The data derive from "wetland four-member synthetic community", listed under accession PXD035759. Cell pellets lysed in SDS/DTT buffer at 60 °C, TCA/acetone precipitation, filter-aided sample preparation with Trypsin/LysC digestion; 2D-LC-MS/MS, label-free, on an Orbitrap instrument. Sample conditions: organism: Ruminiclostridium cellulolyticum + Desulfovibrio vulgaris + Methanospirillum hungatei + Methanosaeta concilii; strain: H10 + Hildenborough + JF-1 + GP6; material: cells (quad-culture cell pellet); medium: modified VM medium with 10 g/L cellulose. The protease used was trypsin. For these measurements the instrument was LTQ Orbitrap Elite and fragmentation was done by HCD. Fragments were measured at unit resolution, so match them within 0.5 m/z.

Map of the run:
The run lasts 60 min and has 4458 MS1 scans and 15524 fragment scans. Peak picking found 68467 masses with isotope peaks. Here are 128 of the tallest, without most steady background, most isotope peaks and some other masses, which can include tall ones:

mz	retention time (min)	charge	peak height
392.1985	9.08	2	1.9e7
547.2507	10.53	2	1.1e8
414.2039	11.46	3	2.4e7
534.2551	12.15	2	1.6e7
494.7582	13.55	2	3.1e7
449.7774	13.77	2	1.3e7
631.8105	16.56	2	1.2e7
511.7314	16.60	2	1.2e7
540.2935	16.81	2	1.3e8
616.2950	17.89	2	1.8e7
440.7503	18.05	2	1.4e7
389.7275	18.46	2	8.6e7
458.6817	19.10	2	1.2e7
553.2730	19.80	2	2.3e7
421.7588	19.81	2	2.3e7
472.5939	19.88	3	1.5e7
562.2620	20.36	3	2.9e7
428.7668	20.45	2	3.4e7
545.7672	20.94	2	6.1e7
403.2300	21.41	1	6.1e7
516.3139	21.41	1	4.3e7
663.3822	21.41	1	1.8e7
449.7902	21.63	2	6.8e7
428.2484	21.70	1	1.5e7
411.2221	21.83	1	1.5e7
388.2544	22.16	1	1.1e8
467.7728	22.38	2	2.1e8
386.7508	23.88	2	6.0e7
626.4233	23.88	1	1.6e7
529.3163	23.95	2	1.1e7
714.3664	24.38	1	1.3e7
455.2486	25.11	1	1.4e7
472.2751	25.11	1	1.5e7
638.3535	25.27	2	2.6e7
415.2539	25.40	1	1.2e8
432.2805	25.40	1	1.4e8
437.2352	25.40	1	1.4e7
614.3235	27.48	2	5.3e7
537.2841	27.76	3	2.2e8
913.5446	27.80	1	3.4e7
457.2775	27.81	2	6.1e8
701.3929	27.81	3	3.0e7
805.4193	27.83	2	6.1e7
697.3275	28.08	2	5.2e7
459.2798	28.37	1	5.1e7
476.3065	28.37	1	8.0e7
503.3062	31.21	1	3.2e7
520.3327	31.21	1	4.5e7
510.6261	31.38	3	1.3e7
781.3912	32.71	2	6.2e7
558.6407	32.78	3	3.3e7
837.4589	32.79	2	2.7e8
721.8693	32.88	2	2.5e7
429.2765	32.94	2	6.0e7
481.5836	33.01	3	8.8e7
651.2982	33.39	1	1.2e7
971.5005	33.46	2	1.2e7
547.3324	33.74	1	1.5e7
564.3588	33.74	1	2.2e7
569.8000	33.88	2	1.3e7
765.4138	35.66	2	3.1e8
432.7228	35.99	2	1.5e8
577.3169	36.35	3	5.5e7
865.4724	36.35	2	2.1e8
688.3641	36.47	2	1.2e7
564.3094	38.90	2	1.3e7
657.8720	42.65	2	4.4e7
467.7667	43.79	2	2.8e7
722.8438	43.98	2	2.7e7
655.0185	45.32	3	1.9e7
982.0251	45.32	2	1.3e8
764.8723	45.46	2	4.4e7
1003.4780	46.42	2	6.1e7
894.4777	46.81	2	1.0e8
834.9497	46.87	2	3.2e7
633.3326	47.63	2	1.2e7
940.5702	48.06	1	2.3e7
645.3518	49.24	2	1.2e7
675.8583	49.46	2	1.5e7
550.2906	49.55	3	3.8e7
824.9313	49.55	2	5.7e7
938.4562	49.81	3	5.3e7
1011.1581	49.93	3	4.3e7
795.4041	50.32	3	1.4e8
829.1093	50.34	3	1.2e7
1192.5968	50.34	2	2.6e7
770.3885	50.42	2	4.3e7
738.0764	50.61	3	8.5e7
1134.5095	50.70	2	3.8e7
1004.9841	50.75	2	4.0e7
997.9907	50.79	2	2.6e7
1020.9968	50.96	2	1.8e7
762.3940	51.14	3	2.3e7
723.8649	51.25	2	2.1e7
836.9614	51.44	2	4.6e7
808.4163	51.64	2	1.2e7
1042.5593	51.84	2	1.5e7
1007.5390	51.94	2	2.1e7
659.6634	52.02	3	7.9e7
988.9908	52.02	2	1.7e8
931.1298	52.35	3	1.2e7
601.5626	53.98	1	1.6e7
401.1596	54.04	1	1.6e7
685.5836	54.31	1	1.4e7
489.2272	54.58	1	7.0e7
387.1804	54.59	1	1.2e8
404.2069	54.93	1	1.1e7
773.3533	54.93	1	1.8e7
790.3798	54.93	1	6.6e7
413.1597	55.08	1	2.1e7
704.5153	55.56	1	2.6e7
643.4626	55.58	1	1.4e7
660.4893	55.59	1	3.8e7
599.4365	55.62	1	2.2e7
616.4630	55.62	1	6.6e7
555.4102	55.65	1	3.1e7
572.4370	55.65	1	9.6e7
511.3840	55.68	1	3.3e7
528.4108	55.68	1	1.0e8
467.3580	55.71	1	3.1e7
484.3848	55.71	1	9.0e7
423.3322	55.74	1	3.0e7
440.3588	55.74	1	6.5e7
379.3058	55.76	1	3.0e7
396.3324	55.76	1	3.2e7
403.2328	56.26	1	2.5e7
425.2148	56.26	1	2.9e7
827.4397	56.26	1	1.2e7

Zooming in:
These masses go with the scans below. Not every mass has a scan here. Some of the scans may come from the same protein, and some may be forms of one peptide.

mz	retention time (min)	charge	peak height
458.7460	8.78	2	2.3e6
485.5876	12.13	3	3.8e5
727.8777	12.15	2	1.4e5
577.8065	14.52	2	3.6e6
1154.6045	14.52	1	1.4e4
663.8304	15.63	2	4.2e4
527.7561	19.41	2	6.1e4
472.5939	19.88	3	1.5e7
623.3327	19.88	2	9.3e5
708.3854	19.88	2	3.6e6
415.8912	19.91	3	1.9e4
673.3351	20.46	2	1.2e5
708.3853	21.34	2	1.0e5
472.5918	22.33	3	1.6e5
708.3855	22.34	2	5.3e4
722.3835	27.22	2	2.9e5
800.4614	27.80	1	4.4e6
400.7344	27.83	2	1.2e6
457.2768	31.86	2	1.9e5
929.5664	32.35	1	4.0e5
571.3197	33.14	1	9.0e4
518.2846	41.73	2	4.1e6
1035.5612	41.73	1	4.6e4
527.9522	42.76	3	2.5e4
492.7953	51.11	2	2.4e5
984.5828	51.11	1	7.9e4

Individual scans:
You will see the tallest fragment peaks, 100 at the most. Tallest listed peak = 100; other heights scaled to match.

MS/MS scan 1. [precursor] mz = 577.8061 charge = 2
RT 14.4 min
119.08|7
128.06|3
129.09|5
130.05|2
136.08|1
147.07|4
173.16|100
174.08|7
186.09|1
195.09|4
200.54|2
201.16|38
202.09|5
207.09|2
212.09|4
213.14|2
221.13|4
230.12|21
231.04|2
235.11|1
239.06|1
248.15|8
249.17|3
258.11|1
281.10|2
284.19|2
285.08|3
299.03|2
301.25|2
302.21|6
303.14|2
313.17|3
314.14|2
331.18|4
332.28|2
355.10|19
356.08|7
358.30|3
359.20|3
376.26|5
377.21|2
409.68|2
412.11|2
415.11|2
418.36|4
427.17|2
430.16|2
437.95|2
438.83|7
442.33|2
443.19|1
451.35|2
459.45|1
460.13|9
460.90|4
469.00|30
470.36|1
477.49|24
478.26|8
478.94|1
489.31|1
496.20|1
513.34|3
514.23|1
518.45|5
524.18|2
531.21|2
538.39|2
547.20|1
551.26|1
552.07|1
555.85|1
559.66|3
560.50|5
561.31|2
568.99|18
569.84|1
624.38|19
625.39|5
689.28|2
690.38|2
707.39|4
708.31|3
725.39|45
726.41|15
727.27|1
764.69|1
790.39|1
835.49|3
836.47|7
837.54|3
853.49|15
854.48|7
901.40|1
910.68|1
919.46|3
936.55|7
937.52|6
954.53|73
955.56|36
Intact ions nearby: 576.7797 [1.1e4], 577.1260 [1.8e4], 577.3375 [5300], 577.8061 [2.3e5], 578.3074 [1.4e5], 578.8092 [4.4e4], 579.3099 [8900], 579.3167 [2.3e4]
Top candidate: TVTQTFTQTK
Reliability: high
Assignments: 147.07 [y1+], 248.15 [y2+], 376.26 [y3+], 624.38 [y5+], 725.39 [y6+], 853.49 [y7+], 954.53 [y8+], 201.16 [b2+], 302.21 [b3+], 230.12 [y2-H2O+], 358.30 [y3-H2O+], 359.20 [y3-NH3+], 707.39 [y6-H2O+], 835.49 [y7-H2O+], 836.47 [y7-NH3+], 936.55 [y8-H2O+], 469.00 [y8-H2O++], 284.19 [b3-H2O+], 513.34 [b5-H2O+], 173.16 [a2+], 477.49 [y4+ or y8++], 568.99 [parent-H2O++], 377.21 [y3+ isotope], 625.39 [y5+ isotope], 726.41 [y6+ isotope], 837.54 [y7-NH3+ isotope], 854.48 [y7+ isotope], 955.56 [y8+ isotope]

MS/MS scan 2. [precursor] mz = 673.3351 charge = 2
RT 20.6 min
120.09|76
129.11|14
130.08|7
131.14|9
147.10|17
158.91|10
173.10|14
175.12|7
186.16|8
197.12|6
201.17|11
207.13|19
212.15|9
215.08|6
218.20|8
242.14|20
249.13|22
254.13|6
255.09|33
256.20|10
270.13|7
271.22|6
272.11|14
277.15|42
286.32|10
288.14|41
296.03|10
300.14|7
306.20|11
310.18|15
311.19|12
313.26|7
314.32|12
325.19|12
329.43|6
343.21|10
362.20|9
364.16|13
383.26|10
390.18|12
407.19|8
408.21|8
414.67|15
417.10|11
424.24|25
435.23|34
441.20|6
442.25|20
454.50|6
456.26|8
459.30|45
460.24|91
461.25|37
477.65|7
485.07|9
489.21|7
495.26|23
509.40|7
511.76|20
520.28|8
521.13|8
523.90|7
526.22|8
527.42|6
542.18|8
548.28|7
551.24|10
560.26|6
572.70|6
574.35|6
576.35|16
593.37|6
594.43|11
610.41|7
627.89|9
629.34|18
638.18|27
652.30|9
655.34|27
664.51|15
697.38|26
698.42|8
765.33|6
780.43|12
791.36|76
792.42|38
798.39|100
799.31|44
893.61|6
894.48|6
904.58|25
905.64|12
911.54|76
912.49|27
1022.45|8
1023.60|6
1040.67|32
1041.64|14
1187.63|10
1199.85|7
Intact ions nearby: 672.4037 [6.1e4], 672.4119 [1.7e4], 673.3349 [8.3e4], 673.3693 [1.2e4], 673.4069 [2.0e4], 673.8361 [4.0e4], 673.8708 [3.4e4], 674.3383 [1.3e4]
Top candidate: ASFEITSDGKYK
Reliability: high
Assignments: 147.10 [y1+], 310.18 [y2+], 495.26 [y4+], 610.41 [y5+], 697.38 [y6+], 798.39 [y7+], 911.54 [y8+], 456.26 [y8++], 1040.67 [y9+], 1187.63 [y10+], 594.43 [y10++], 306.20 [b3+], 435.23 [b4+], 548.28 [b5+], 129.11 [y1-H2O+], 593.37 [y5-NH3+], 780.43 [y7-H2O+], 893.61 [y8-H2O+], 288.14 [b3-H2O+], 131.14 [a2+], 407.19 [a4+], 520.28 [a5+], 664.51 [parent-H2O++], 120.09 [F immonium], 698.42 [y6+ isotope], 799.31 [y7+ isotope], 912.49 [y8+ isotope], 1041.64 [y9+ isotope]

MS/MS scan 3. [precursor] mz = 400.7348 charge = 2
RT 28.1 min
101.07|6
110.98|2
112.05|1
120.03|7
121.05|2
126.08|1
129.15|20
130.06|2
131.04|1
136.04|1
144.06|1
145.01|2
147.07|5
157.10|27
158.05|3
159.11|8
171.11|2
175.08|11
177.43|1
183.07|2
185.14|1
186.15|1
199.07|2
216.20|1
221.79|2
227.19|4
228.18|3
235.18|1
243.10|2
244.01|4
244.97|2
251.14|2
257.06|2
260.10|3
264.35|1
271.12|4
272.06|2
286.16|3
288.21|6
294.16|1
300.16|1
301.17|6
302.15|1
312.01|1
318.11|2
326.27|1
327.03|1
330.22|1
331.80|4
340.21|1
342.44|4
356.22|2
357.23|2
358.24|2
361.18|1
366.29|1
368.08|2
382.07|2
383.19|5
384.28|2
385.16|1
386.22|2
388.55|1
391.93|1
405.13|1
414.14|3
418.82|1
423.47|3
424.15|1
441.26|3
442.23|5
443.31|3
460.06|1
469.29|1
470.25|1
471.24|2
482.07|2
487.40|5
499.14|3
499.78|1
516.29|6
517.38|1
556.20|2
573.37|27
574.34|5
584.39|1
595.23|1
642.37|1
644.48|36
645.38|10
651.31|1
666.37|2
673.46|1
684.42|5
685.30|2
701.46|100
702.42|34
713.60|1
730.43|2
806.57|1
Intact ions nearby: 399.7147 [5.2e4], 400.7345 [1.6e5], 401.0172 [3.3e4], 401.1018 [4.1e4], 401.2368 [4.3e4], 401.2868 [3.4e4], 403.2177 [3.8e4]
Top candidate: VGAGDLIR
Reliability: high
Assignments: 175.08 [y1+], 288.21 [y2+], 516.29 [y4+], 573.37 [y5+], 644.48 [y6+], 701.46 [y7+], 157.10 [b2+], 228.18 [b3+], 271.12 [y2-NH3+], 684.42 [y7-NH3+], 129.15 [a2+], 517.38 [y4+ isotope], 574.34 [y5+ isotope], 645.38 [y6+ isotope], 685.30 [y7-NH3+ isotope], 702.42 [y7+ isotope]

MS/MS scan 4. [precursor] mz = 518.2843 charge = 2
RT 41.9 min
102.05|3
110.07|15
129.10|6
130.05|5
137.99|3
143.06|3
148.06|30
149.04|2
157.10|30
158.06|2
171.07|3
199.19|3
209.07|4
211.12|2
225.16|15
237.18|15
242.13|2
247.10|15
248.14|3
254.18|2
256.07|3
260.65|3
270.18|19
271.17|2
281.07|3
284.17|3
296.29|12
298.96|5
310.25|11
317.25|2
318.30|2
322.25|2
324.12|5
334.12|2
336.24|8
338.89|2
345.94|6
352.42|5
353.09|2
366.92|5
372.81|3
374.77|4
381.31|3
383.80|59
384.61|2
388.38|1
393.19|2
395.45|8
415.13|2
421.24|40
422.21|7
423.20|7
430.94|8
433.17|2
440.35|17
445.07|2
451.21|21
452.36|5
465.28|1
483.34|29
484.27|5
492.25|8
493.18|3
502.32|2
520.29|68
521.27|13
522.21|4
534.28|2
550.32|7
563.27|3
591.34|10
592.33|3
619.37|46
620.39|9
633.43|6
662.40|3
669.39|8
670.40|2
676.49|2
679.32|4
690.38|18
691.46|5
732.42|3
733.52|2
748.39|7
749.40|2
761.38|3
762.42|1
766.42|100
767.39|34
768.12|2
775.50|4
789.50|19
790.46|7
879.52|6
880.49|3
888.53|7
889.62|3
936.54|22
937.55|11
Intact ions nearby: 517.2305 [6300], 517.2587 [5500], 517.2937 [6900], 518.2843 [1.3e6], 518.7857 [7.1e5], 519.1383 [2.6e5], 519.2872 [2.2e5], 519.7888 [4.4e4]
Top candidate: VGLPWHVVE
Reliability: high
Assignments: 148.06 [y1+], 247.10 [y2+], 483.34 [y4+], 669.39 [y5+], 766.42 [y6+], 383.80 [y6++], 879.52 [y7+], 440.35 [y7++], 936.54 [y8+], 157.10 [b2+], 270.18 [b3+], 690.38 [b6+], 789.50 [b7+], 395.45 [b7++], 888.53 [b8+], 465.28 [y4-H2O+], 748.39 [y6-H2O+], 129.10 [a2+], 662.40 [a6+], 110.07 [H immonium], 484.27 [y4+ isotope], 670.40 [y5+ isotope], 691.46 [b6+ isotope], 749.40 [y6-H2O+ isotope], 767.39 [y6+ isotope], 790.46 [b7+ isotope], 880.49 [y7+ isotope], 889.62 [b8+ isotope], 937.55 [y8+ isotope]

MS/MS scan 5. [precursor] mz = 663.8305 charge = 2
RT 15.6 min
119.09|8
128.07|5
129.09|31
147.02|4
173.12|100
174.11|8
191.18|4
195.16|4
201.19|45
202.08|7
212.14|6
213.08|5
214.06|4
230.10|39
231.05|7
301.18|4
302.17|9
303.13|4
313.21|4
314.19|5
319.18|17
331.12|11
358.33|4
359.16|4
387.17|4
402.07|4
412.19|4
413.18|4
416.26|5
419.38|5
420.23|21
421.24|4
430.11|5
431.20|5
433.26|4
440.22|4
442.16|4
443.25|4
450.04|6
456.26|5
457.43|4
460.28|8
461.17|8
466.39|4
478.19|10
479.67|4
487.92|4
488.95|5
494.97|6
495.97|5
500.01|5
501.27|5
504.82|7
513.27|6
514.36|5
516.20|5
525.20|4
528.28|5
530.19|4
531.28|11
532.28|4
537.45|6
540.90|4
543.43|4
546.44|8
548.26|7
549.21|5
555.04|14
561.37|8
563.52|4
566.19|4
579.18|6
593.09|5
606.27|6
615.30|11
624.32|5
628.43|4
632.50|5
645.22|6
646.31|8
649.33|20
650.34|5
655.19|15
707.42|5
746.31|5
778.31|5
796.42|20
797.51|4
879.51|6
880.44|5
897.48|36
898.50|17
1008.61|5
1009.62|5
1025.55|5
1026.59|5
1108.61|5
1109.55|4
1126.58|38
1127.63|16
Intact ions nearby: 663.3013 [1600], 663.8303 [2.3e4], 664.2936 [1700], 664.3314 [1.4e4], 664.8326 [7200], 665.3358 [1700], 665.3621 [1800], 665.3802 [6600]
Relative to scan 1, this peptide measures about 172.05 Da heavier. Shared peaks include that scan's b2+ and b3+. Shifted by that mass: scan 1's y1+ to 319.18 (y3+ here), y2+ to 420.23 (y4+ here), y3+ to 548.26 (y5+ here), y5+ to 796.42 (y7+ here), y6+ to 897.48 (y8+ here).
Top candidate: TVTQTFTQTKGD
Reliability: high
Assignments: 191.18 [y2+], 319.18 [y3+], 420.23 [y4+], 548.26 [y5+], 649.33 [y6+], 796.42 [y7+], 897.48 [y8+], 1025.55 [y9+], 1126.58 [y10+], 201.19 [b2+], 302.17 [b3+], 531.28 [b5+], 1008.61 [b9+], 301.18 [y3-H2O+], 555.04 [y10-H2O++], 412.19 [b4-H2O+], 413.18 [b4-NH3+], 173.12 [a2+], 655.19 [parent-H2O++], 421.24 [y4+ isotope], 532.28 [b5+ isotope], 797.51 [y7+ isotope], 898.50 [y8+ isotope], 1127.63 [y10+ isotope]

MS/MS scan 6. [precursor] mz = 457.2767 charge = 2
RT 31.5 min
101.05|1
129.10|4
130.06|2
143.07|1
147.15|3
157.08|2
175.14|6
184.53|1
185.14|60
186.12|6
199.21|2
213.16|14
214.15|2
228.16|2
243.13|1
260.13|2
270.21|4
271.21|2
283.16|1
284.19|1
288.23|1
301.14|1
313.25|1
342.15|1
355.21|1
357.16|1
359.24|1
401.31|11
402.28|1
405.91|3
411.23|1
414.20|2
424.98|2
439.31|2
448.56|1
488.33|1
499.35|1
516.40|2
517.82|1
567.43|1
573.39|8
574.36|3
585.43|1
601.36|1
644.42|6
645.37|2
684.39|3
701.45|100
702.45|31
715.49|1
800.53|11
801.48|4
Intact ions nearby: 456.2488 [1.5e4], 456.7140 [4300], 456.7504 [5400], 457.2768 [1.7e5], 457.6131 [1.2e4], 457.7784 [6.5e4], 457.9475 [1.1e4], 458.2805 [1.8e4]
Compared with scan 3, this peptide measures about 113.08 Da heavier. Recurring here: scan 3's y1+, y5+, y6+ and y7+. Moved by the same mass: scan 3's y2+ to 401.31 (y3+ here).
Top candidate: LVGAGDLIR
Reliability: high
Assignments: 175.14 [y1+], 401.31 [y3+], 573.39 [y5+], 644.42 [y6+], 701.45 [y7+], 800.53 [y8+], 213.16 [b2+], 157.08 [y1-H2O+], 684.39 [y7-NH3+], 185.14 [a2+], 402.28 [y3+ isotope], 574.36 [y5+ isotope], 645.37 [y6+ isotope], 702.45 [y7+ isotope], 801.48 [y8+ isotope]

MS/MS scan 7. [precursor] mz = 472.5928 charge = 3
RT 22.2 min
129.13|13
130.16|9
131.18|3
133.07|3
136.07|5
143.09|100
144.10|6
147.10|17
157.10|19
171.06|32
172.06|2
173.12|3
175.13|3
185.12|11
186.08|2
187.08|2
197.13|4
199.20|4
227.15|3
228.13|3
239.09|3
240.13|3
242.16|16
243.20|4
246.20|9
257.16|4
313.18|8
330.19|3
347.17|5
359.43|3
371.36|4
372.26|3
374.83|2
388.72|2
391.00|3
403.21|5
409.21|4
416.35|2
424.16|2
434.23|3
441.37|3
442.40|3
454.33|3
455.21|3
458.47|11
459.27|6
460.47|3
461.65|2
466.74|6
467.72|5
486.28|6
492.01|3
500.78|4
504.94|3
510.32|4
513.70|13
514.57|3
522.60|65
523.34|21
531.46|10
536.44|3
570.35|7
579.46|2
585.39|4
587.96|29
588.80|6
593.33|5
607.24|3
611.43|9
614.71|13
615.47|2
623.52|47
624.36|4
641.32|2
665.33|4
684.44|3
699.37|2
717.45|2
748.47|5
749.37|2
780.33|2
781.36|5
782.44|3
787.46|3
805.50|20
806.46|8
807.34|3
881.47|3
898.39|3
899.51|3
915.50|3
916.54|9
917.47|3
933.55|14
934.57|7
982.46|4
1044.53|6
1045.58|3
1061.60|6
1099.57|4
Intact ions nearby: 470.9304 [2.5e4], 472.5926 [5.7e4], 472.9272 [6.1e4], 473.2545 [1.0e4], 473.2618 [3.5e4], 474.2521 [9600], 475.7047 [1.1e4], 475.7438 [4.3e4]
Top candidate: GLALQQGHTYTVK
Reliability: high
Assignments: 147.10 [y1+], 246.20 [y2+], 510.32 [y4+], 748.47 [y6+], 374.83 [y6++], 933.55 [y8+], 1061.60 [y9+], 531.46 [y9++], 587.96 [y10++], 623.52 [y11++], 171.06 [b2+], 242.16 [b3+], 129.13 [y1-H2O+], 916.54 [y8-NH3+], 458.47 [y8-H2O++], 522.60 [y9-H2O++], 143.09 [a2+], 611.43 [y5+ or b6+], 805.50 [y7+ or b8+], 136.07 [Y immonium], 749.37 [y6+ isotope], 917.47 [y8-NH3+ isotope], 934.57 [y8+ isotope]

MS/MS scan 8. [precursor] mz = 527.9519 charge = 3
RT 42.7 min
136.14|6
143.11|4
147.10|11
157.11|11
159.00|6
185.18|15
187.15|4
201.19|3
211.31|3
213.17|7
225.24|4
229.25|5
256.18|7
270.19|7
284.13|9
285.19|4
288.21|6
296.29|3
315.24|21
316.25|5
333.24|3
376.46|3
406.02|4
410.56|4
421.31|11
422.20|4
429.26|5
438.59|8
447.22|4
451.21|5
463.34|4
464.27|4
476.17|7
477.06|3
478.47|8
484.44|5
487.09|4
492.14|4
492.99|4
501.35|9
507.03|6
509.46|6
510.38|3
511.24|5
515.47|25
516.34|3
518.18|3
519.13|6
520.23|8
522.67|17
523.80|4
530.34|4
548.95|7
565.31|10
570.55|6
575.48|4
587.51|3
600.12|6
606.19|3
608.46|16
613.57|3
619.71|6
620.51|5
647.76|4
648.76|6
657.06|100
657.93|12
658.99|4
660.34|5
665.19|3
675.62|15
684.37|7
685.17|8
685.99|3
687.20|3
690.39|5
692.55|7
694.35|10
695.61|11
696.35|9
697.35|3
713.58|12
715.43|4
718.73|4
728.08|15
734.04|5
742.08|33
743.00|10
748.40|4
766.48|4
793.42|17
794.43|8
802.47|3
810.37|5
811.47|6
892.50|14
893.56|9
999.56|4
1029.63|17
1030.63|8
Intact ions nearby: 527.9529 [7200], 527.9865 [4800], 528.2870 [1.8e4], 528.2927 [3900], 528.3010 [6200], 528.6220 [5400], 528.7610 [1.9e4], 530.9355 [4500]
Against scan 4, the neutral mass is about 546.28 Da heavier. The peaks in common include scan 4's b2+, b3+ and b6+. Moved by the same mass, divided by the ion's charge: that scan's y1+ to 694.35 (y6+ here), y2+ to 793.42 (y7+ here), y4+ to 1029.63 (y9+ here), y6++ to 657.06 (y11++ here), y7++ to 713.58 (y12++ here).
Top candidate: VGLPWHVVESYPAK
Reliability: high
Assignments: 147.10 [y1+], 315.24 [y3+], 565.31 [y5+], 694.35 [y6+], 793.42 [y7+], 892.50 [y8+], 1029.63 [y9+], 515.47 [y9++], 608.46 [y10++], 657.06 [y11++], 713.58 [y12++], 742.08 [y13++], 157.11 [b2+], 270.19 [b3+], 690.39 [b6+], 999.56 [b9-H2O+], 136.14 [Y immonium], 794.43 [y7+ isotope], 893.56 [y8+ isotope], 1030.63 [y9+ isotope]

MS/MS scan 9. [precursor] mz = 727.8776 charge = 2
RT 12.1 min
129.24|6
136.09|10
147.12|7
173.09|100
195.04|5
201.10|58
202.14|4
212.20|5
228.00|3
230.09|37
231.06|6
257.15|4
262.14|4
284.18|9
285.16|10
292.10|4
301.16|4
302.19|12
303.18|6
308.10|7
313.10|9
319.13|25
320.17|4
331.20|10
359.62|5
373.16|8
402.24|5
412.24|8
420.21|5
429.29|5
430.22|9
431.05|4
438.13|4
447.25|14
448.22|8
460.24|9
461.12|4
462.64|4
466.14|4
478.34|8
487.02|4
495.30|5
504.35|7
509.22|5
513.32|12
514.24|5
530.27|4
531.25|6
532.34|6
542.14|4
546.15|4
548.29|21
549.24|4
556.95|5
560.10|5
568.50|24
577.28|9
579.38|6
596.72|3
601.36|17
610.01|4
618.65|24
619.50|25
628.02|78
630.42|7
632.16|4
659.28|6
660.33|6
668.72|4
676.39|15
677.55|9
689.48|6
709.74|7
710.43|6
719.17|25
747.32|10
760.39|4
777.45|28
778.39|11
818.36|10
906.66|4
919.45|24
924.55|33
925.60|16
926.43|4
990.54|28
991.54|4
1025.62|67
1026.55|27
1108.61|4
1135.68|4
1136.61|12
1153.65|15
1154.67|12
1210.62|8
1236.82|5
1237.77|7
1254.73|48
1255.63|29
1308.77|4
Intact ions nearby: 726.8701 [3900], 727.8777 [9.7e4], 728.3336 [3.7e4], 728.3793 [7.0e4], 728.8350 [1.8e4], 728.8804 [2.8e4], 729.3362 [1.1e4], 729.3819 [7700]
Relative to scan 5, this peptide measures about 128.09 Da heavier. Recurring here: that scan's b2+ and b3+. Shifted by that mass: scan 5's b9+ to 1136.61 (b10+ here), y2+ to 319.13 (y3+ here), y3+ to 447.25 (y4+ here), y4+ to 548.29 (y5+ here), y5+ to 676.39 (y6+ here).
Top candidate: TVTQTFTQTKGDK
Reliability: high
Assignments: 147.12 [y1+], 262.14 [y2+], 319.13 [y3+], 447.25 [y4+], 548.29 [y5+], 676.39 [y6+], 777.45 [y7+], 924.55 [y8+], 1025.62 [y9+], 1153.65 [y10+], 577.28 [y10++], 1254.73 [y11+], 628.02 [y11++], 201.10 [b2+], 302.19 [b3+], 430.22 [b4+], 1136.61 [b10+], 1308.77 [b12+], 301.16 [y3-H2O+], 429.29 [y4-H2O+], 530.27 [y5-H2O+], 659.28 [y6-NH3+], 760.39 [y7-NH3+], 1135.68 [y10-H2O+], 568.50 [y10-H2O++], 284.18 [b3-H2O+], 285.16 [b3-NH3+], 412.24 [b4-H2O+], 513.32 [b5-H2O+], 990.54 [b9-H2O+], 173.09 [a2+], 402.24 [a4+], 1108.61 [a10+], 719.17 [parent-H2O++], 549.24 [y5+ isotope], 778.39 [y7+ isotope], 925.60 [y8+ isotope], 1026.55 [y9+ isotope], 1154.67 [y10+ isotope], 1255.63 [y11+ isotope]

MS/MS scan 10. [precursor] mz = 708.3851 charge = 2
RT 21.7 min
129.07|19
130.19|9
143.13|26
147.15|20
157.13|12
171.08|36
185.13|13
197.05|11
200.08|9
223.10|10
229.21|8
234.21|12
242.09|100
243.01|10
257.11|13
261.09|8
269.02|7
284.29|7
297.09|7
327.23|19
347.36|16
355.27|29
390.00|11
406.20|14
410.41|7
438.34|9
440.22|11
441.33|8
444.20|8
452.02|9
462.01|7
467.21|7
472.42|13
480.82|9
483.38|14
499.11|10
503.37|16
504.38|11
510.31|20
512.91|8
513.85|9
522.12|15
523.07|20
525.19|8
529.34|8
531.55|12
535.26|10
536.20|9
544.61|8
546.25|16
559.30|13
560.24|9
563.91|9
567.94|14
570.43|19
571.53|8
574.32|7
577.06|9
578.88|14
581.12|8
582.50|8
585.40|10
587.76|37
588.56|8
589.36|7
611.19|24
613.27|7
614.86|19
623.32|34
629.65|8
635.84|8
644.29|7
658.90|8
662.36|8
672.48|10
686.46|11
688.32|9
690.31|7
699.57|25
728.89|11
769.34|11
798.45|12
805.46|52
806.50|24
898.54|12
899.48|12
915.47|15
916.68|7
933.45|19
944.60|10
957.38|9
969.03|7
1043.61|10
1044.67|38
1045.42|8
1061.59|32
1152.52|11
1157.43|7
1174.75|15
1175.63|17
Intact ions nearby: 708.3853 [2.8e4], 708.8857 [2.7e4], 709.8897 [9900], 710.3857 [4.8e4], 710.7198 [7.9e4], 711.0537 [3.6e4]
The same neutral mass as scan 7, in a different charge state and at about the same time. Recurring here: scan 7's b2+, b3+, y1+, y4+, y8+, y9+, y10++ and y11++.
Top candidate: GLALQQGHTYTVK
Reliability: high
Assignments: 147.15 [y1+], 347.36 [y3+], 510.31 [y4+], 805.46 [y7+], 933.45 [y8+], 467.21 [y8++], 1061.59 [y9+], 1174.75 [y10+], 587.76 [y10++], 623.32 [y11++], 171.08 [b2+], 242.09 [b3+], 355.27 [b4+], 483.38 [b5+], 229.21 [y2-NH3+], 915.47 [y8-H2O+], 1152.52 [b11-H2O+], 143.13 [a2+], 327.23 [a4+], 699.57 [parent-H2O++], 806.50 [y7+ isotope]

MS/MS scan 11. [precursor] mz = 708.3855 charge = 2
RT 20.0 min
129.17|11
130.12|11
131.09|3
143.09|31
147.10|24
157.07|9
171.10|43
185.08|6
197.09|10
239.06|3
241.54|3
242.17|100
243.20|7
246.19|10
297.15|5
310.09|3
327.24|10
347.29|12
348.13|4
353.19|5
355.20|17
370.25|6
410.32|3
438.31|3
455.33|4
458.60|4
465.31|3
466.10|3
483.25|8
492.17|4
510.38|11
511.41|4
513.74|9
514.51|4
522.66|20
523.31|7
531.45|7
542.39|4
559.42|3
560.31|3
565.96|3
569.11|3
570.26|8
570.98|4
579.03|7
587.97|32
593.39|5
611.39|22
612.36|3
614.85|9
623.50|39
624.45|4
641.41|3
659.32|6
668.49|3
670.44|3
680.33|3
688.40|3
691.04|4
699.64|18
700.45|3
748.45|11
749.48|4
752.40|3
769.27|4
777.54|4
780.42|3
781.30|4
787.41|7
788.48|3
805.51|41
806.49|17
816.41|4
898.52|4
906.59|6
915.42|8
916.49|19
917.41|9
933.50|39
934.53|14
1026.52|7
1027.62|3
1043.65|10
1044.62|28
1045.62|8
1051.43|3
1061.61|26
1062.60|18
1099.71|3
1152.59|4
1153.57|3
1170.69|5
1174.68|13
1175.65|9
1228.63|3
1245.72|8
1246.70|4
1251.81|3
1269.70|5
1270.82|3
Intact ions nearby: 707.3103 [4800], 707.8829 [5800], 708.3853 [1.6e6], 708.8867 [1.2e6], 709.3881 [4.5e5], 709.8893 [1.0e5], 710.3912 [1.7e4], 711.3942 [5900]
Same neutral mass as scan 7, at another charge, but 2 min earlier. The peaks in common include scan 7's y1+, y2+, y4+, y6+, y8+, y9+, y10++ and y11++.
Top candidate: GLALQQGHTYTVK
Reliability: high
Assignments: 147.10 [y1+], 246.19 [y2+], 347.29 [y3+], 510.38 [y4+], 748.45 [y6+], 805.51 [y7+], 933.50 [y8+], 1061.61 [y9+], 1174.68 [y10+], 587.97 [y10++], 1245.72 [y11+], 623.50 [y11++], 171.10 [b2+], 242.17 [b3+], 355.20 [b4+], 483.25 [b5+], 668.49 [b7+], 906.59 [b9+], 1170.69 [b11+], 1269.70 [b12+], 129.17 [y1-H2O+], 915.42 [y8-H2O+], 916.49 [y8-NH3+], 1043.65 [y9-H2O+], 1044.62 [y9-NH3+], 1228.63 [y11-NH3+], 465.31 [b5-H2O+], 1152.59 [b11-H2O+], 143.09 [a2+], 327.24 [a4+], 455.33 [a5+], 611.39 [y5+ or b6+], 699.64 [parent-H2O++], 511.41 [y4+ isotope], 749.48 [y6+ isotope], 806.49 [y7+ isotope], 917.41 [y8-NH3+ isotope], 934.53 [y8+ isotope], 1045.62 [y9-NH3+ isotope], 1062.60 [y9+ isotope], 1175.65 [y10+ isotope], 1246.70 [y11+ isotope], 1270.82 [b12+ isotope]

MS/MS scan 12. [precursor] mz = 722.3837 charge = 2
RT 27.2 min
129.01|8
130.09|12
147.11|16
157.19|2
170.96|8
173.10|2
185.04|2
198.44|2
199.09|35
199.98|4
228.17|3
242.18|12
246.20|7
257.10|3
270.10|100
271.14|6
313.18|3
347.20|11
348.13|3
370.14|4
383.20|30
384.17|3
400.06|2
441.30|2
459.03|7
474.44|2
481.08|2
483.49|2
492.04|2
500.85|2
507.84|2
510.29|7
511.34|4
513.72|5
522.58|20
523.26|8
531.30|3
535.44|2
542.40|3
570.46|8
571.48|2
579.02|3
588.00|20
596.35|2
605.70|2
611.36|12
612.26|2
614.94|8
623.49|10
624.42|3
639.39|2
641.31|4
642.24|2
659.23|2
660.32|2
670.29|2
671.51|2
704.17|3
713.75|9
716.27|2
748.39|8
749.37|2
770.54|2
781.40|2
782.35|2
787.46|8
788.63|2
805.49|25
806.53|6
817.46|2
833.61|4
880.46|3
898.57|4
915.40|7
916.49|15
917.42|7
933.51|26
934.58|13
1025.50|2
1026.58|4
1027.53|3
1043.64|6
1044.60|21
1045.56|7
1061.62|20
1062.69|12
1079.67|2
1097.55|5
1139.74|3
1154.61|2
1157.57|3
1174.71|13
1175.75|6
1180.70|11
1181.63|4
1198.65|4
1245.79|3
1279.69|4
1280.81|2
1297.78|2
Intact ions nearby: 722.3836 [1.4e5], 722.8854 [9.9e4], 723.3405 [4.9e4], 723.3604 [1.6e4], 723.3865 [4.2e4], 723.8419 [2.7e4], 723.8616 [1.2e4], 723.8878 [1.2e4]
Relative to scan 7, the neutral mass is about 28.00 Da heavier. Recurring here: scan 7's y2+, y4+, y6+, y8+, y9+, y9++, y10++ and y11++. Moved by the same mass: that scan's b2+ to 199.09, b3+ to 270.10.
Top candidate: [Formyl]-GLALQQGHTYTVK
Reliability: fairly high
Assignments: 147.11 [y1+], 246.20 [y2+], 347.20 [y3+], 510.29 [y4+], 611.36 [y5+], 748.39 [y6+], 805.49 [y7+], 933.51 [y8+], 1061.62 [y9+], 531.30 [y9++], 1174.71 [y10+], 588.00 [y10++], 1245.79 [y11+], 623.49 [y11++], 199.09 [b2+], 270.10 [b3+], 383.20 [b4+], 511.34 [b5+], 639.39 [b6+], 1097.55 [b10+], 1198.65 [b11+], 1297.78 [b12+], 129.01 [y1-H2O+], 130.09 [y1-NH3+], 228.17 [y2-H2O+], 787.46 [y7-H2O+], 915.40 [y8-H2O+], 1044.60 [y9-NH3+], 1157.57 [y10-NH3+], 1180.70 [b11-H2O+], 1279.69 [b12-H2O+], 242.18 [a3+], 916.49 [b9-H2O+ or y8-NH3+], 384.17 [b4+ isotope], 612.26 [y5+ isotope], 749.37 [y6+ isotope], 788.63 [y7-H2O+ isotope], 806.53 [y7+ isotope], 1045.56 [y9-NH3+ isotope], 1062.69 [y9+ isotope], 1175.75 [y10+ isotope], 1280.81 [b12-H2O+ isotope]

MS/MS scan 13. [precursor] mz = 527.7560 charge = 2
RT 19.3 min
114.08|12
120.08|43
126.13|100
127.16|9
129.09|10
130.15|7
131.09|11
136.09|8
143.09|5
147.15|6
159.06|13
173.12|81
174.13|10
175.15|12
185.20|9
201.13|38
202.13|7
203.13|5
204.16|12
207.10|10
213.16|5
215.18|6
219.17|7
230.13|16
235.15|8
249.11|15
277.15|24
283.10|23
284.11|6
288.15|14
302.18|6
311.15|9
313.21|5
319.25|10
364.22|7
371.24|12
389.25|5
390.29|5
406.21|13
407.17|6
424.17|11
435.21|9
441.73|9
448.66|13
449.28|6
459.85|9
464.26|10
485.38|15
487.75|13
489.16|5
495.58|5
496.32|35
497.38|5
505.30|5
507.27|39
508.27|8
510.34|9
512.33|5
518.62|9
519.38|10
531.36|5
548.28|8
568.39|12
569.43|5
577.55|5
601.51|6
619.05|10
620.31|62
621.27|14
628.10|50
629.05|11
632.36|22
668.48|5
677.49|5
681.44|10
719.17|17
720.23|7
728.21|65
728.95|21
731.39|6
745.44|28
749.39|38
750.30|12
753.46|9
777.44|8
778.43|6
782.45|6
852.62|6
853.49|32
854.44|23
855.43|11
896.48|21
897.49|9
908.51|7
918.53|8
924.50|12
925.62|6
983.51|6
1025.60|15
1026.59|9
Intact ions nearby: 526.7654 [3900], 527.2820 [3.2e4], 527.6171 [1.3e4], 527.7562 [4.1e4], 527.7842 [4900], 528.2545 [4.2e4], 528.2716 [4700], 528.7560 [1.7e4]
Compared with scan 2, this peptide measures about 291.16 Da lighter. Shared peaks include that scan's b4+, b5+ and y1+. Shifted by that mass: scan 2's y4+ to 204.16 (y2+ here), y5+ to 319.25 (y3+ here), y6+ to 406.21 (y4+ here), y7+ to 507.27 (y5+ here), y8+ to 620.31 (y6+ here).
Top candidate: ASFEITSDGK
Reliability: high
Assignments: 147.15 [y1+], 204.16 [y2+], 319.25 [y3+], 406.21 [y4+], 507.27 [y5+], 620.31 [y6+], 749.39 [y7+], 896.48 [y8+], 983.51 [y9+], 159.06 [b2+], 435.21 [b4+], 548.28 [b5+], 908.51 [b9+], 129.09 [y1-H2O+], 389.25 [y4-NH3+], 489.16 [y5-H2O+], 731.39 [y7-H2O+], 288.15 [b3-H2O+], 131.09 [a2+], 518.62 [parent-H2O++], 120.08 [F immonium], 508.27 [y5+ isotope], 621.27 [y6+ isotope], 750.30 [y7+ isotope], 897.49 [y8+ isotope]

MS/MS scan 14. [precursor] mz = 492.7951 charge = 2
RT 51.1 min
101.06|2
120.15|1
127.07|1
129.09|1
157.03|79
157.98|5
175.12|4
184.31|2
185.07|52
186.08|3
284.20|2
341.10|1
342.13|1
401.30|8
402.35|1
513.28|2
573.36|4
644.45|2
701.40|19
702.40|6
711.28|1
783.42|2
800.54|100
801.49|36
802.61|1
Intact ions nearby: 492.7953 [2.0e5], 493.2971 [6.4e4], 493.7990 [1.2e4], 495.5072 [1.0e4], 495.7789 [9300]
Relative to scan 6, the neutral mass is about 71.04 Da heavier. The peaks in common include that scan's y1+, y3+, y5+, y6+, y7+ and y8+. Shifted by that mass: that scan's b2+ to 284.20 (b3+ here).
Top candidate: ALVGAGDLIR
Reliability: high
Assignments: 175.12 [y1+], 401.30 [y3+], 573.36 [y5+], 644.45 [y6+], 701.40 [y7+], 800.54 [y8+], 185.07 [b2+], 284.20 [b3+], 157.03 [a2+ or y1-H2O+], 402.35 [y3+ isotope], 702.40 [y7+ isotope], 801.49 [y8+ isotope]

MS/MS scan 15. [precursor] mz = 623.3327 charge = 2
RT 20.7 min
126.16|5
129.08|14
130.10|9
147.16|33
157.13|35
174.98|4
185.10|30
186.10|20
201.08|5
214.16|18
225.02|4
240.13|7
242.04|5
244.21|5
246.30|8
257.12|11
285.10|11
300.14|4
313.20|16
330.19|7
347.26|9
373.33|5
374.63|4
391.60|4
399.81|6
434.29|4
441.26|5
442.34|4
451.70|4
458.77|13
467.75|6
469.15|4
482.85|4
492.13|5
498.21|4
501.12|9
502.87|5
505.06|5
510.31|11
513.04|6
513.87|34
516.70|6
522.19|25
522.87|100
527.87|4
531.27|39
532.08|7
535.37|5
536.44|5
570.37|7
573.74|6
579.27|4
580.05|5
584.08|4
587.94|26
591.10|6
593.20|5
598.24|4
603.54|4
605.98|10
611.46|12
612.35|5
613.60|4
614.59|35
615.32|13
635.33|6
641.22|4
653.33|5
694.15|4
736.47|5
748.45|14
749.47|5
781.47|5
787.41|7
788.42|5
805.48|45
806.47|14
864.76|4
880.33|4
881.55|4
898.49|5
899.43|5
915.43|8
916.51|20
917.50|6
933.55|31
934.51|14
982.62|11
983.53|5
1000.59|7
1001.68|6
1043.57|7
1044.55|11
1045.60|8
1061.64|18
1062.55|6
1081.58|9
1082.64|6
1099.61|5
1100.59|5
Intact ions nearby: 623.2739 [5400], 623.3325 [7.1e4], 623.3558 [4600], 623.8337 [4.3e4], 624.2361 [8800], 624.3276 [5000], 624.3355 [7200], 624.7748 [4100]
Compared with scan 10, the neutral mass is about 170.10 Da lighter. Recurring here: that scan's y1+, y3+, y4+, y7+, y8+, y9+ and y10++. Moved by the same mass: scan 10's b4+ to 185.10 (b2+ here), b5+ to 313.20 (b3+ here).
Top candidate: ALQQGHTYTVK
Reliability: high
Assignments: 147.16 [y1+], 246.30 [y2+], 347.26 [y3+], 510.31 [y4+], 611.46 [y5+], 748.45 [y6+], 805.48 [y7+], 933.55 [y8+], 1061.64 [y9+], 531.27 [y9++], 587.94 [y10++], 185.10 [b2+], 313.20 [b3+], 441.26 [b4+], 635.33 [b6+], 736.47 [b7+], 899.43 [b8+], 1000.59 [b9+], 1099.61 [b10+], 129.08 [y1-H2O+], 787.41 [y7-H2O+], 915.43 [y8-H2O+], 916.51 [y8-NH3+], 1043.57 [y9-H2O+], 1044.55 [y9-NH3+], 982.62 [b9-H2O+], 1081.58 [b10-H2O+], 157.13 [a2+], 285.10 [a3+], 614.59 [parent-H2O++], 612.35 [y5+ isotope], 749.47 [y6+ isotope], 806.47 [y7+ isotope], 917.50 [y8-NH3+ isotope], 934.51 [y8+ isotope], 1045.60 [y9-NH3+ isotope], 1062.55 [y9+ isotope]

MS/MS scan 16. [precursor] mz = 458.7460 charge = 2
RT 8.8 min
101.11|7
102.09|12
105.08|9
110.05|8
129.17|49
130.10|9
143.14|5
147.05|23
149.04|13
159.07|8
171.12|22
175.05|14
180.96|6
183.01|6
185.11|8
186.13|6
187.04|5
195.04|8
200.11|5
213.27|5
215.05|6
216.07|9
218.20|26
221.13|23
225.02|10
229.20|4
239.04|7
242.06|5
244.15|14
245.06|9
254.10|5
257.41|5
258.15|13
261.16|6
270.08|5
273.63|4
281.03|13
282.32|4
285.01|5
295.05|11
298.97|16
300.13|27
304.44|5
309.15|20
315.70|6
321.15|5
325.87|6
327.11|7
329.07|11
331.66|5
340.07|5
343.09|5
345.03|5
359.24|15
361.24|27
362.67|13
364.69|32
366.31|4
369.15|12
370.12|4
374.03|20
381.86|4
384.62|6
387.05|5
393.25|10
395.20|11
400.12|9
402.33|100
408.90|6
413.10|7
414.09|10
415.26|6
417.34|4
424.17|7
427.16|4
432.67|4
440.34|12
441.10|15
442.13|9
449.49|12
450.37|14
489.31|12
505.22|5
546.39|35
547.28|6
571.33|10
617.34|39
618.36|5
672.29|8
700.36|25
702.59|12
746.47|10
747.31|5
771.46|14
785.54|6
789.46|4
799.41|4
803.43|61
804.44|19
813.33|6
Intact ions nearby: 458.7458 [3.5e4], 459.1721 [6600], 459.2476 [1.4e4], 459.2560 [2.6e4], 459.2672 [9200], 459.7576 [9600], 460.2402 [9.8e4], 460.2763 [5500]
Top candidate: IGEAGKGER
Reliability: high
Assignments: 175.05 [y1+], 361.24 [y3+], 489.31 [y4+], 546.39 [y5+], 617.34 [y6+], 309.15 [y6++], 746.47 [y7+], 803.43 [y8+], 402.33 [y8++], 171.12 [b2+], 300.13 [b3+], 364.69 [y7-H2O++], 143.14 [a2+], 547.28 [y5+ isotope], 618.36 [y6+ isotope], 747.31 [y7+ isotope], 804.44 [y8+ isotope]

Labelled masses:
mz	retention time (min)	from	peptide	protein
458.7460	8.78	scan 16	IGEAGKGER	Glucanase (B8I7V4)
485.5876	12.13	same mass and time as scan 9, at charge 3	TVTQTFTQTKGDK	Glucanase (B8I7V4)
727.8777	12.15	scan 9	TVTQTFTQTKGDK	Glucanase (B8I7V4)
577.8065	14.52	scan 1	TVTQTFTQTK	Glucanase (B8I7V4)
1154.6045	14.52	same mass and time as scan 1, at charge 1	TVTQTFTQTK	Glucanase (B8I7V4)
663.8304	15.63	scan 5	TVTQTFTQTKGD	Glucanase (B8I7V4)
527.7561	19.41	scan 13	ASFEITSDGK	Glucanase (B8I7V4)
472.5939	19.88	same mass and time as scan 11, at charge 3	GLALQQGHTYTVK	Glucanase (B8I7V4)
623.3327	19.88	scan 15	ALQQGHTYTVK	Glucanase (B8I7V4)
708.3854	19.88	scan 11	GLALQQGHTYTVK	Glucanase (B8I7V4)
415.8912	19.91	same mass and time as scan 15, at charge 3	ALQQGHTYTVK	Glucanase (B8I7V4)
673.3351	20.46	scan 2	ASFEITSDGKYK	Glucanase (B8I7V4)
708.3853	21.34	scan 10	GLALQQGHTYTVK	Glucanase (B8I7V4)
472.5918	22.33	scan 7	GLALQQGHTYTVK	Glucanase (B8I7V4)
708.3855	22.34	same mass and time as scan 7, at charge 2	GLALQQGHTYTVK	Glucanase (B8I7V4)
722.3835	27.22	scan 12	[Formyl]-GLALQQGHTYTVK	Glucanase (B8I7V4)
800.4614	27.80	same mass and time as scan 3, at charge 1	VGAGDLIR	Glucanase (B8I7V4)
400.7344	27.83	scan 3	VGAGDLIR	Glucanase (B8I7V4)
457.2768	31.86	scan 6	LVGAGDLIR	Glucanase (B8I7V4)
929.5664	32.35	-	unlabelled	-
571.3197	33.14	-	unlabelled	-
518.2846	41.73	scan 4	VGLPWHVVE	Glucanase (B8I7V4)
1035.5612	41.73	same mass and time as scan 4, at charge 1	VGLPWHVVE	Glucanase (B8I7V4)
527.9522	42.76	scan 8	VGLPWHVVESYPAK	Glucanase (B8I7V4)
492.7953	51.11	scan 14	ALVGAGDLIR	Glucanase (B8I7V4)
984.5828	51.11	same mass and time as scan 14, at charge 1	ALVGAGDLIR	Glucanase (B8I7V4)

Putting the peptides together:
- Scans 1, 2, 3, 4, 5, 6, 7, 8, 9, 10, 11, 12, 13, 14, 15 and 16: 13 peptides of Glucanase (Ccel_0732, B8I7V4). These scans cover residues 28-37, 45-70, 76-84, 93-105 and 149-161 of its 885 residues.